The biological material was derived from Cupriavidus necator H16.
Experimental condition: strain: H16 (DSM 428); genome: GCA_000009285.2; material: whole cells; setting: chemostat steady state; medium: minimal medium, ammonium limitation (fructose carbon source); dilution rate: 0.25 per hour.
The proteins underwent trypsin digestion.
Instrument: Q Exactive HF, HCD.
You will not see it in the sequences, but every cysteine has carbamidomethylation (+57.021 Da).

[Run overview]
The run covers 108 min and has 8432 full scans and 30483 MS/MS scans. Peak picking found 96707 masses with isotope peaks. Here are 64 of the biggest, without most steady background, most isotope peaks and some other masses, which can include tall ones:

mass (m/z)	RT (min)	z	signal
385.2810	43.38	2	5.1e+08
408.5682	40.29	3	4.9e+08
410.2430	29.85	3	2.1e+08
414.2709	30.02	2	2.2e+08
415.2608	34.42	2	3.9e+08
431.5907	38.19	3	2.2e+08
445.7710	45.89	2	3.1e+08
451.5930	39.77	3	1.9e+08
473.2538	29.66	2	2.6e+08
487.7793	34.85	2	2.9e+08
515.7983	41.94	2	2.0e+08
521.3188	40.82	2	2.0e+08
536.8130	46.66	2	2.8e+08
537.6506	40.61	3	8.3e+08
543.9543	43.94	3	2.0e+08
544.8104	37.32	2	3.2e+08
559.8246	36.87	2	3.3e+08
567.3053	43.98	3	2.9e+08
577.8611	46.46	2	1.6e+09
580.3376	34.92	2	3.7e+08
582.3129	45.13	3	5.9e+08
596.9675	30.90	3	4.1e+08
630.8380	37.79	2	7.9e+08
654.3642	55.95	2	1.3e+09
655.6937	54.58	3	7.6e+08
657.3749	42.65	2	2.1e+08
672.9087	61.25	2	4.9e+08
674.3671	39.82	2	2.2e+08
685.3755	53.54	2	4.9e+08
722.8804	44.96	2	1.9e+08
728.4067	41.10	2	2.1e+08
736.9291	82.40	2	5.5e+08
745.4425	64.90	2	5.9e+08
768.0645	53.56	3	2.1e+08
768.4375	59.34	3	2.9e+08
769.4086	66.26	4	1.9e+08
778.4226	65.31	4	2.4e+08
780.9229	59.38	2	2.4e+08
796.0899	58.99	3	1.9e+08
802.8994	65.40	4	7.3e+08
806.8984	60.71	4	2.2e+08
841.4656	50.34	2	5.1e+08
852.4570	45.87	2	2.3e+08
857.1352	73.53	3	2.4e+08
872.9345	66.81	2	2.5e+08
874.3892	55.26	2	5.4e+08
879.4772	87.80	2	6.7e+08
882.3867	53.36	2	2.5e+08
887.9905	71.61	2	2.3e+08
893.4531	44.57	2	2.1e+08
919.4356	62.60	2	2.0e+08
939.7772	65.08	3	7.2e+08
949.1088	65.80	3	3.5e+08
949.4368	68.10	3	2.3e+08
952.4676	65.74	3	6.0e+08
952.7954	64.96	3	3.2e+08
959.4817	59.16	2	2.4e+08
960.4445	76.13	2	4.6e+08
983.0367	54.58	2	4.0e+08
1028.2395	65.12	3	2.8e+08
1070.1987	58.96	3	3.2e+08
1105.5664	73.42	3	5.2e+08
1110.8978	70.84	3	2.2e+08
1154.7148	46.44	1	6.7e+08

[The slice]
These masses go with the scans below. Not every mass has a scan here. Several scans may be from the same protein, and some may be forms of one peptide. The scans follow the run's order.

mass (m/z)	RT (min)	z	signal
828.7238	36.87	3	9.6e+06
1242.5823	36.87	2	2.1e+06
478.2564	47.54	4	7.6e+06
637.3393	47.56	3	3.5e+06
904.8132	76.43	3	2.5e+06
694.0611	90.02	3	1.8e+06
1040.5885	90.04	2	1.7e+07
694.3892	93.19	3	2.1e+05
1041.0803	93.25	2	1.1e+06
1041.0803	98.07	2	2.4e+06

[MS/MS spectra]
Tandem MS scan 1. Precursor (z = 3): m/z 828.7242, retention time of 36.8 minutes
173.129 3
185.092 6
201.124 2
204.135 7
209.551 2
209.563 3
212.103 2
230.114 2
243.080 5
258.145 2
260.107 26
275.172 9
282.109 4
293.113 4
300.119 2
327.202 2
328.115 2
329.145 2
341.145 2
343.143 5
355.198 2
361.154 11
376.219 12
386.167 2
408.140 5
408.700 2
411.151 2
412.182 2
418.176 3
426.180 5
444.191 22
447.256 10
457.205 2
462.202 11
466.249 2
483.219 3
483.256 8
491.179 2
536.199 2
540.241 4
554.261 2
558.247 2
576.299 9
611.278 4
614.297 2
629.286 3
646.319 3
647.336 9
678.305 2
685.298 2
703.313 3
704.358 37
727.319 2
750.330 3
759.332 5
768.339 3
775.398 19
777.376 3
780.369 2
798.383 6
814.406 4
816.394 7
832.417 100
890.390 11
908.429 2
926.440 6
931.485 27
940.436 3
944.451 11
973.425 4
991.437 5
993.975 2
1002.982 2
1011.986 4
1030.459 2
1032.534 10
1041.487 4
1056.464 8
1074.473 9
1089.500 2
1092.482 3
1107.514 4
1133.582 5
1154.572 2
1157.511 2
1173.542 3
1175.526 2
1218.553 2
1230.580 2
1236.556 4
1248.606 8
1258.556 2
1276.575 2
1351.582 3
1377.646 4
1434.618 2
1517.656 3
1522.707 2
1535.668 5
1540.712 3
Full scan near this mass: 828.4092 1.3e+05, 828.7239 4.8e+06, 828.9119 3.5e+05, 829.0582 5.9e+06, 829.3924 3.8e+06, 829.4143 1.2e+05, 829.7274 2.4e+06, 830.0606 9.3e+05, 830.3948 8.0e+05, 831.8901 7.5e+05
Peaks accounted for: int. PS at 185.092; y2 at 204.135; int. QT-H2O at 212.103; int. QT at 230.114; b2-NH3 at 243.080; y3-NH3 at 258.145; b2 at 260.107; y3 at 275.172; int. YE at 293.113; int. AGAE at 329.145; b3-H2O at 343.143; int. PSGL at 355.198; b3 at 361.154; y4 at 376.219; int. YED at 408.140; b4-H2O at 444.191; y5 at 447.256; b4 at 462.202; y11++ at 466.249; int. PSGLQ at 483.256; int. QYED at 536.199; y6 at 576.299; int. PSGLQY at 646.319; y7 at 647.336; b7-H2O at 685.298; b7 at 703.313; y8 at 704.358; y9 at 775.398; b8-H2O at 798.383; y10-H2O at 814.406; b8 at 816.394; y10 at 832.417; b9-H2O at 926.440; y11 at 931.485; b9 at 944.451; y21-H2O++ at 1002.982; y21++ at 1011.986; y12 at 1032.534; b10-H2O at 1089.500; b10 at 1107.514; y13 at 1133.582; b11-H2O at 1218.553; b11 at 1236.556; y14 at 1248.606; b12 at 1351.582; y15 at 1377.646; b13-H2O at 1434.618; y16-H2O at 1522.707; b14-H2O at 1535.668; y16 at 1540.712
Peptide call: MQTTPSGLQYEDTTVGAGAEATAGK
Confidence: 99%
Probably mixed in: VTEATLTYVATDESR, charge 2, m/z 828.41; its peaks: b2 at 201.124; y6 at 678.305; y7 at 777.376; y8 at 940.436; y9 at 1041.487; y10 at 1154.572

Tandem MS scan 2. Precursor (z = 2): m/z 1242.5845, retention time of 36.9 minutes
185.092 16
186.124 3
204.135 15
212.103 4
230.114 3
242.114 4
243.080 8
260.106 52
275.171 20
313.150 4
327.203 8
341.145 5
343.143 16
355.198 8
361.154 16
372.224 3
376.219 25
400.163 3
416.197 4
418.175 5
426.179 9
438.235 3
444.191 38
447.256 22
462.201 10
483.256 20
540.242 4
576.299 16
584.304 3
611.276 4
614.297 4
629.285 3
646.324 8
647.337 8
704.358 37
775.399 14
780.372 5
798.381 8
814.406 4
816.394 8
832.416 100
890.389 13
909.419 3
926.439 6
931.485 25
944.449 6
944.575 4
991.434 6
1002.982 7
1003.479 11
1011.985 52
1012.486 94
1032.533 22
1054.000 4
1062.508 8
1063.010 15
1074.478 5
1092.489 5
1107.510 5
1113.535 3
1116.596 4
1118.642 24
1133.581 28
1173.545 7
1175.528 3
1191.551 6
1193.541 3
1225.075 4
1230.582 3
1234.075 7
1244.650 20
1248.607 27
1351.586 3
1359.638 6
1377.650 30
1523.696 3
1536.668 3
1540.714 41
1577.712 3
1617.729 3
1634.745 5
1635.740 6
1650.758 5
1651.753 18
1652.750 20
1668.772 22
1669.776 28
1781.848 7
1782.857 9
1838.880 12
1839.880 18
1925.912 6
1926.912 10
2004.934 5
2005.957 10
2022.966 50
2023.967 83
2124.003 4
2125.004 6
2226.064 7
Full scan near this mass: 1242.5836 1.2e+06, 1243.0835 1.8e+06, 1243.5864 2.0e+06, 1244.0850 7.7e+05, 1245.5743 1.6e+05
Same neutral mass as scan 1, at another charge and at about the same time. The peaks in common include that scan's y10, y11, y12, y13, y14, y15, y16 and y21++.
Peaks accounted for: int. PS at 185.092; y2-H2O at 186.124; y2 at 204.135; int. QT-H2O at 212.103; int. QT at 230.114; int. PSG at 242.114; b2-NH3 at 243.080; b2 at 260.106; y3 at 275.171; b3-H2O at 343.143; int. PSGL at 355.198; b3 at 361.154; y4 at 376.219; b4-H2O at 444.191; y5 at 447.256; b4 at 462.201; int. PSGLQ at 483.256; y6 at 576.299; int. PSGLQY at 646.324; y7 at 647.337; y8 at 704.358; y9 at 775.399; b8-H2O at 798.381; y10-H2O at 814.406; b8 at 816.394; y10 at 832.416; b9-H2O at 926.439; y11 at 931.485; b9 at 944.449; y21-H2O++ at 1002.982; y21-NH3++ at 1003.479; y21++ at 1011.985; y21++ M+1 at 1012.486; y12 at 1032.533; y22-NH3++ at 1054.000; y22++ at 1062.508; y22++ M+1 at 1063.010; b10 at 1107.510; y13 at 1133.581; p-NH3++ at 1234.075; y14 at 1248.607; b12 at 1351.586; y15-H2O at 1359.638; y15 at 1377.650; y16-NH3 at 1523.696; y16 at 1540.714; b15-H2O at 1634.745; b15-H2O M+1 at 1635.740; y17-H2O at 1650.758; y17-NH3 at 1651.753; b15 at 1652.750; y17 at 1668.772; y17 M+1 at 1669.776; y18 at 1781.848; y18 M+1 at 1782.857; y19 at 1838.880; y19 M+1 at 1839.880; y20 at 1925.912; y20 M+1 at 1926.912; y21 at 2022.966; y21 M+1 at 2023.967; y22 at 2124.003; y22 M+1 at 2125.004
Peptide call: MQTTPSGLQYEDTTVGAGAEATAGK
Confidence: 99%

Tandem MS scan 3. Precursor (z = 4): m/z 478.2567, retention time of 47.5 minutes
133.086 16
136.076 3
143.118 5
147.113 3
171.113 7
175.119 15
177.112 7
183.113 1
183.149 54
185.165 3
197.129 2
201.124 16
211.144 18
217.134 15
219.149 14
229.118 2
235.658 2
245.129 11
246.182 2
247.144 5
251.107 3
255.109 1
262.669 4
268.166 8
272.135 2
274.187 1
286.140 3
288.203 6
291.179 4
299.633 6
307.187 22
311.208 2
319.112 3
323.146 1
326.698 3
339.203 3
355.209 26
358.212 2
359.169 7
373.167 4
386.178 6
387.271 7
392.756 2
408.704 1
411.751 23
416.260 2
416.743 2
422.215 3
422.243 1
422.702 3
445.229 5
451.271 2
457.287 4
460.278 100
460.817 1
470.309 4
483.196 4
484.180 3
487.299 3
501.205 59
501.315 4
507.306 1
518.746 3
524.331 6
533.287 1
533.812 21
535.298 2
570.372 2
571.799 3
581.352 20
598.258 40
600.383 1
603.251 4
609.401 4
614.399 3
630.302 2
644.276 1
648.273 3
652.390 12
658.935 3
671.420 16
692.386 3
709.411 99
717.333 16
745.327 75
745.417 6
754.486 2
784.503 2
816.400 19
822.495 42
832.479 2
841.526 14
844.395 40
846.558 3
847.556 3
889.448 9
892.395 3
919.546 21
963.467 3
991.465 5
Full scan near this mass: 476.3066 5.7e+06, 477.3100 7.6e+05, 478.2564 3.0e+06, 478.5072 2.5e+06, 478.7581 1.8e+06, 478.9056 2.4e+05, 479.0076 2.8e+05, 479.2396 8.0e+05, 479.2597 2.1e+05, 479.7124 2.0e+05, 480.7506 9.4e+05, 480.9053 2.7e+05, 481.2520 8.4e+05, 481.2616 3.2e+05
Peaks accounted for: int. LG-CO at 143.118; int. LG at 171.113; y1 at 175.119; int. PL-CO at 183.149; int. PL at 211.144; int. PF-CO at 217.134; int. FV-CO at 219.149; int. PF at 245.129; int. FV at 247.144; b4++ at 251.107; b2-NH3 at 255.109; y4++ at 262.669; int. PLG at 268.166; b2 at 272.135; y2 at 288.203; y5++ at 291.179; b5++ at 299.633; y9+++ at 307.187; int. GAGH at 323.146; y6++ at 326.698; int. PLGA at 339.203; y7++ at 355.209; int. FPL at 358.212; b6++ at 373.167; b3 at 386.178; y3 at 387.271; y8++ at 411.751; b7++ at 422.702; y9++ at 460.278; b4-H2O at 483.196; b4-NH3 at 484.180; b4 at 501.205; y4-NH3 at 507.306; y4 at 524.331; int. PLGAGH at 533.287; y10++ at 533.812; y5 at 581.352; b5 at 598.258; y6 at 652.390; y7-NH3 at 692.386; y7 at 709.411; a6 at 717.333; b6 at 745.327; a7 at 816.400; y8 at 822.495; b7 at 844.395; y9 at 919.546; a8 at 963.467; b8 at 991.465
Peptide call: DRNDPFVFPLGAGHVIR
Confidence: 99%

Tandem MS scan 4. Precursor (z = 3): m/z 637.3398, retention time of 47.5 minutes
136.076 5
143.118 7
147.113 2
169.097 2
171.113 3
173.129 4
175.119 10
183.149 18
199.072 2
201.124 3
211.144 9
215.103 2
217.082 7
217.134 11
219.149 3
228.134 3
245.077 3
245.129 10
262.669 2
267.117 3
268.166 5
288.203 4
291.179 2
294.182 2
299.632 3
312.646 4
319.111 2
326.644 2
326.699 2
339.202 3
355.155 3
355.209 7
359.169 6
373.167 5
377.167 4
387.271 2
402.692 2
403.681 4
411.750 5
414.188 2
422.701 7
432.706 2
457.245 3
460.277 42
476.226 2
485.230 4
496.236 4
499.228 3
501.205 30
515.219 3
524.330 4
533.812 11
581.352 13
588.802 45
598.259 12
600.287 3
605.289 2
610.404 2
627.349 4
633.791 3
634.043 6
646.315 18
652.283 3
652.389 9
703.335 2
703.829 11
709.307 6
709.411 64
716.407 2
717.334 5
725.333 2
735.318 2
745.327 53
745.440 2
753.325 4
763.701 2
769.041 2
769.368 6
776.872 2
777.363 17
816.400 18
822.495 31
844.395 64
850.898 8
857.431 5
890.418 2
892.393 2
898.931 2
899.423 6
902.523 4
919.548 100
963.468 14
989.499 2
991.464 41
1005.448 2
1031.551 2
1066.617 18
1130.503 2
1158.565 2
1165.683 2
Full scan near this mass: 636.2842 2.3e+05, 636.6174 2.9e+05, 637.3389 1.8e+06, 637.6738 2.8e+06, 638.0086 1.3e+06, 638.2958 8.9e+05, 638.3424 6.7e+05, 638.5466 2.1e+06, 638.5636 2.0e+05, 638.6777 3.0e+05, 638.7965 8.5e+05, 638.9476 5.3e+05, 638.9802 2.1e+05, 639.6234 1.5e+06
The same neutral mass as scan 3, in a different charge state and at about the same time. The peaks in common include scan 3's y6++, y7, y7++, y8, y8++, y9, y9++ and y10++.
Peaks accounted for: int. LG-CO at 143.118; int. LG at 171.113; y1 at 175.119; int. PL-CO at 183.149; int. PL at 211.144; int. PF-CO at 217.134; int. PF at 245.129; y4++ at 262.669; int. PLG at 268.166; y2 at 288.203; y5++ at 291.179; b5++ at 299.632; y6++ at 326.699; int. PLGA at 339.202; y7++ at 355.209; b6++ at 373.167; y3 at 387.271; y8++ at 411.750; b7-NH3++ at 414.188; b7++ at 422.701; y9++ at 460.277; b8++ at 496.236; b4 at 501.205; y4 at 524.330; y10++ at 533.812; y5 at 581.352; b5 at 598.259; y6 at 652.389; y7 at 709.411; a6 at 717.334; b6 at 745.327; a7 at 816.400; y8 at 822.495; b7 at 844.395; y9-NH3 at 902.523; y9 at 919.548; a8 at 963.468; b8 at 991.464; y10 at 1066.617; y11 at 1165.683
Peptide call: DRNDPFVFPLGAGHVIR
Confidence: 99%

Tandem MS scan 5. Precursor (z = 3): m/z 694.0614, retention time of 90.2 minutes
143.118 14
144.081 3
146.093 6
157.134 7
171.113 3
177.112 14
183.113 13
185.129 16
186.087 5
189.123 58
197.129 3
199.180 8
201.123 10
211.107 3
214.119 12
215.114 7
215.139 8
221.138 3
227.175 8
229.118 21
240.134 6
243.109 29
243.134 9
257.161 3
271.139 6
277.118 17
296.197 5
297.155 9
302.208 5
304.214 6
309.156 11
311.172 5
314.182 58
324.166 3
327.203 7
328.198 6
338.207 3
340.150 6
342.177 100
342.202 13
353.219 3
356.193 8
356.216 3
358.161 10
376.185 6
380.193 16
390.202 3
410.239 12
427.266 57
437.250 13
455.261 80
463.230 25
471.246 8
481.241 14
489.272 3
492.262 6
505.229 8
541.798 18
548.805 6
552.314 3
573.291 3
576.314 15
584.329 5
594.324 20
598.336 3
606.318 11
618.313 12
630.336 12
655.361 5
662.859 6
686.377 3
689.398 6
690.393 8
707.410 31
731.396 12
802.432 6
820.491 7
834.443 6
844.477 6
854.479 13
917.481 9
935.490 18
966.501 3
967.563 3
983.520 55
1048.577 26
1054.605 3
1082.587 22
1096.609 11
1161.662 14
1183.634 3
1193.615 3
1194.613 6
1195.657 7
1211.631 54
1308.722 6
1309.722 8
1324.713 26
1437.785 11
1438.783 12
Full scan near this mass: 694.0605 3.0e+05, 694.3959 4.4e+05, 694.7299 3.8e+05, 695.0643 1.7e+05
Peaks accounted for: y2-H2O at 171.113; b3 at 186.087; y2 at 189.123; int. GGV at 214.119; a4 at 215.114; b4 at 243.109; y3 at 302.208; int. PPN at 309.156; a5 at 314.182; b5-H2O at 324.166; int. GGVI at 327.203; int. ELL-H2O at 338.207; int. EVE-H2O at 340.150; b5 at 342.177; int. VEL at 342.202; int. ELL at 356.216; int. EVE at 358.161; int. FEV at 376.185; int. PPNA at 380.193; int. LFE at 390.202; a6 at 427.266; b6-H2O at 437.250; b6 at 455.261; int. EVEL at 471.246; int. PPNAT at 481.241; int. LFEV at 489.272; int. FEVE at 505.229; b7 at 552.314; int. PPNATL at 594.324; b10 at 834.443; b11-H2O at 917.481; b11 at 935.490; b12 at 1048.577; b13 at 1161.662; b14 at 1308.722; b14 M+1 at 1309.722; b15 at 1437.785; b15 M+1 at 1438.783
Peptide call: GAGGVIPPNATLLFEVELLAV
Confidence: 99%

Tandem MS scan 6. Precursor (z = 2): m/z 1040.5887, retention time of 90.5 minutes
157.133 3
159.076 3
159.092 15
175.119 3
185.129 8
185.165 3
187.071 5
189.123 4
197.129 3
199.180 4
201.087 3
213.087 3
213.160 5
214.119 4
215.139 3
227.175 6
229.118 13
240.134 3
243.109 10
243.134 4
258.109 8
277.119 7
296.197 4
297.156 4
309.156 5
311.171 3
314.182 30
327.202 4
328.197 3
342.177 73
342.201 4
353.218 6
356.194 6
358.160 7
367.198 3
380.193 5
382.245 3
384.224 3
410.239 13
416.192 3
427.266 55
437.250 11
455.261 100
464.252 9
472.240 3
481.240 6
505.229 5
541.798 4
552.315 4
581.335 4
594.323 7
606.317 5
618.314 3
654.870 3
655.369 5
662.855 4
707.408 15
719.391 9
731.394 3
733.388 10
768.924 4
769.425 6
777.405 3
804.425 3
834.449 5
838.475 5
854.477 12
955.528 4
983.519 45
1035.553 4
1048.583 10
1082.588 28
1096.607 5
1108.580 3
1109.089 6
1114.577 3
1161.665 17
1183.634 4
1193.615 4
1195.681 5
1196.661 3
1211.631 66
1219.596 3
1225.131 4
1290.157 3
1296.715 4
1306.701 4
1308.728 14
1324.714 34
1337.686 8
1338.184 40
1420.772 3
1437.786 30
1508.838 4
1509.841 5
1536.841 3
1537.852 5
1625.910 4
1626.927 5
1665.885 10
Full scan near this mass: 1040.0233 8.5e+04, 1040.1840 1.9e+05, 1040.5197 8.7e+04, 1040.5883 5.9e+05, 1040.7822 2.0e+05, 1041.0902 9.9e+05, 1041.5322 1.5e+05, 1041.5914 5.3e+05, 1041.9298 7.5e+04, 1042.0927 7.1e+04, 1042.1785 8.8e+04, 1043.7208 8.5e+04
Same neutral mass as scan 5, in a different charge state and at about the same time. The peaks in common include that scan's b6, b7, b10, b12, b13, b14, b15 and y2.
Peaks accounted for: y2 at 189.123; int. GGV at 214.119; b4 at 243.109; int. PPN at 309.156; a5 at 314.182; int. GGVI at 327.202; b5 at 342.177; int. VEL at 342.201; int. EVE at 358.160; int. PPNA at 380.193; a6 at 427.266; b6-H2O at 437.250; b6 at 455.261; int. PPNAT at 481.240; int. FEVE at 505.229; b7 at 552.315; int. PPNATL at 594.323; b10 at 834.449; b12 at 1048.583; b13 at 1161.665; b14 at 1308.728; b15 at 1437.786; a16 at 1508.838; a16 M+1 at 1509.841; b16 at 1536.841; b16 M+1 at 1537.852; y15 at 1625.910; y15 M+1 at 1626.927; b17 at 1665.885
Peptide call: GAGGVIPPNATLLFEVELLAV
Confidence: 99%

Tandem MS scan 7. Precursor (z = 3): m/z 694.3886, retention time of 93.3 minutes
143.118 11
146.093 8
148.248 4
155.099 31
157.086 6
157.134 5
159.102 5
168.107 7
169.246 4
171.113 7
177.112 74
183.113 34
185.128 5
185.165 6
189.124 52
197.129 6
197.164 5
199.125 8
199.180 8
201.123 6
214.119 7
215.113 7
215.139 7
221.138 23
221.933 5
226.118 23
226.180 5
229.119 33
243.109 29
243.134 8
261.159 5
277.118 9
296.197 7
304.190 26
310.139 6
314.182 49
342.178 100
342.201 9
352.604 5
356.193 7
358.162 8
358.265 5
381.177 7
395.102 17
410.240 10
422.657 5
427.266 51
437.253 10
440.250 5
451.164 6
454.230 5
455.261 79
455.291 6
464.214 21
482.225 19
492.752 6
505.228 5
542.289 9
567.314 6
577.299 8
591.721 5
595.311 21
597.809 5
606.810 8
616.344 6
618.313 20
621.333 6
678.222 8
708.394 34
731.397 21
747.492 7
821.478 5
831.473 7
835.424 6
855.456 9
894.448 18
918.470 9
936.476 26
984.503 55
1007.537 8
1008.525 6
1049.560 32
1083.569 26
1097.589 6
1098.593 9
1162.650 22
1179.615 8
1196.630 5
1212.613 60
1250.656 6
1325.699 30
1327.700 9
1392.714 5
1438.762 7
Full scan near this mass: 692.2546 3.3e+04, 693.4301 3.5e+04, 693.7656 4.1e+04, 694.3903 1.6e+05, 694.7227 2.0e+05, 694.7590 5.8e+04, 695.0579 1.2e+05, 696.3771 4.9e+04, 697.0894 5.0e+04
Compared with scan 6, the neutral mass is about 0.98 Da heavier. Recurring here: that scan's b4, b5, b6 and y2. Shifted by that mass: scan 6's b10 to 835.424, b12 to 1049.560, b13 to 1162.650, b15 to 1438.762.
Peaks accounted for: y2-H2O at 171.113; y2 at 189.124; int. GGV at 214.119; a4 at 215.113; b4 at 243.109; int. PPN[Deamidated] at 310.139; a5 at 314.182; b5 at 342.178; int. VEL at 342.201; int. EVE at 358.162; int. PPN[Deamidated]A at 381.177; a6 at 427.266; b6-H2O at 437.253; b6 at 455.261; int. PPN[Deamidated]AT at 482.225; int. FEVE at 505.228; int. PPN[Deamidated]ATL at 595.311; b10 at 835.424; b11-H2O at 918.470; b11 at 936.476; b12 at 1049.560; b13 at 1162.650; b15 at 1438.762
Peptide call: GAGGVIPPN[Deamidated]ATLLFEVELLAV
Confidence: 85%

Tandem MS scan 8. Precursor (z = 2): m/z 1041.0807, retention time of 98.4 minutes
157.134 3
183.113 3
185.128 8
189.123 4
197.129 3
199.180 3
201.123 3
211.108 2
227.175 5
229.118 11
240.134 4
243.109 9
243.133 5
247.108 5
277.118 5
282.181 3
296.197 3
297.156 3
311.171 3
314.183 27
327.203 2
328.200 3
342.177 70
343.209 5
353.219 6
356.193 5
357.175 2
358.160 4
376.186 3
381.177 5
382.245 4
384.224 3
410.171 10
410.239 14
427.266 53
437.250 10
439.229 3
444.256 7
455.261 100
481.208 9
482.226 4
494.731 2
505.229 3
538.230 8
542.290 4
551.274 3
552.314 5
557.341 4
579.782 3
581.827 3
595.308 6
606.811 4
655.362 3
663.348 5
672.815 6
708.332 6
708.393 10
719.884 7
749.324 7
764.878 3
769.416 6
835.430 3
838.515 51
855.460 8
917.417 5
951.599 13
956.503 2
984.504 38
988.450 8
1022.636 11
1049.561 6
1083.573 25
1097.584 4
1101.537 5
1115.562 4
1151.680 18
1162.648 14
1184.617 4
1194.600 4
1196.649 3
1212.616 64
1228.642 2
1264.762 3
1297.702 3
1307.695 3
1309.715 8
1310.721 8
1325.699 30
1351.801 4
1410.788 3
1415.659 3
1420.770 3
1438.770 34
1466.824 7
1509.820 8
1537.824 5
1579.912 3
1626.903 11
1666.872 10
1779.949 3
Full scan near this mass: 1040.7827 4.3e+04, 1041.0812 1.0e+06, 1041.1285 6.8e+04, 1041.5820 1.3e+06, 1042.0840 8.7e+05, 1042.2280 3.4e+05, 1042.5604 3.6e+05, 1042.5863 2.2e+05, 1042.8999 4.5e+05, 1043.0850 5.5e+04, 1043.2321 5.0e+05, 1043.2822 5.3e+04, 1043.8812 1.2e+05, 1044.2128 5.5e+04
The same neutral mass as scan 7, at another charge, but 5 min later. The peaks in common include that scan's b4, b5, b6, b10, b12, b13, b15 and y2.
Peaks accounted for: y2 at 189.123; b4 at 243.109; a5 at 314.183; int. GGVI at 327.203; b5 at 342.177; int. EVE at 358.160; int. FEV at 376.186; int. PPN[Deamidated]A at 381.177; a6 at 427.266; b6-H2O at 437.250; b6 at 455.261; int. PPN[Deamidated]AT at 482.226; int. FEVE at 505.229; b7 at 552.314; int. PPN[Deamidated]ATL at 595.308; b10 at 835.430; b12 at 1049.561; b13 at 1162.648; b14 at 1309.715; b14 M+1 at 1310.721; b15 at 1438.770; b16 at 1537.824; y15 at 1626.903; b17 at 1666.872; b18 at 1779.949
Peptide call: GAGGVIPPN[Deamidated]ATLLFEVELLAV
Confidence: 95%

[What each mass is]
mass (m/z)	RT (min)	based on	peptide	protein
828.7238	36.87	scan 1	MQTTPSGLQYEDTTVGAGAEATAGK	Peptidyl-prolyl cis-trans isomerase (Q0K802)
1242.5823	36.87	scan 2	MQTTPSGLQYEDTTVGAGAEATAGK	Peptidyl-prolyl cis-trans isomerase (Q0K802)
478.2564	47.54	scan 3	DRNDPFVFPLGAGHVIR	Peptidyl-prolyl cis-trans isomerase (Q0K802)
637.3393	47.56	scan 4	DRNDPFVFPLGAGHVIR	Peptidyl-prolyl cis-trans isomerase (Q0K802)
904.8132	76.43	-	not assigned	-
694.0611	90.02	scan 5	GAGGVIPPNATLLFEVELLAV	Peptidyl-prolyl cis-trans isomerase (Q0K802)
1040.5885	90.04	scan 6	GAGGVIPPNATLLFEVELLAV	Peptidyl-prolyl cis-trans isomerase (Q0K802)
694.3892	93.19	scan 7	GAGGVIPPN[Deamidated]ATLLFEVELLAV	Peptidyl-prolyl cis-trans isomerase (Q0K802)
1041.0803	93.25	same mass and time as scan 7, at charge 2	GAGGVIPPN[Deamidated]ATLLFEVELLAV	Peptidyl-prolyl cis-trans isomerase (Q0K802)
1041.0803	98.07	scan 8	GAGGVIPPN[Deamidated]ATLLFEVELLAV	Peptidyl-prolyl cis-trans isomerase (Q0K802)

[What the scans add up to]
- Scans 1, 2, 3, 4, 5, 6, 7 and 8: 3 peptides of Peptidyl-prolyl cis-trans isomerase (H16_A2790, Q0K802). These scans cover residues 1-25, 50-66 and 95-115 of its 115 residues.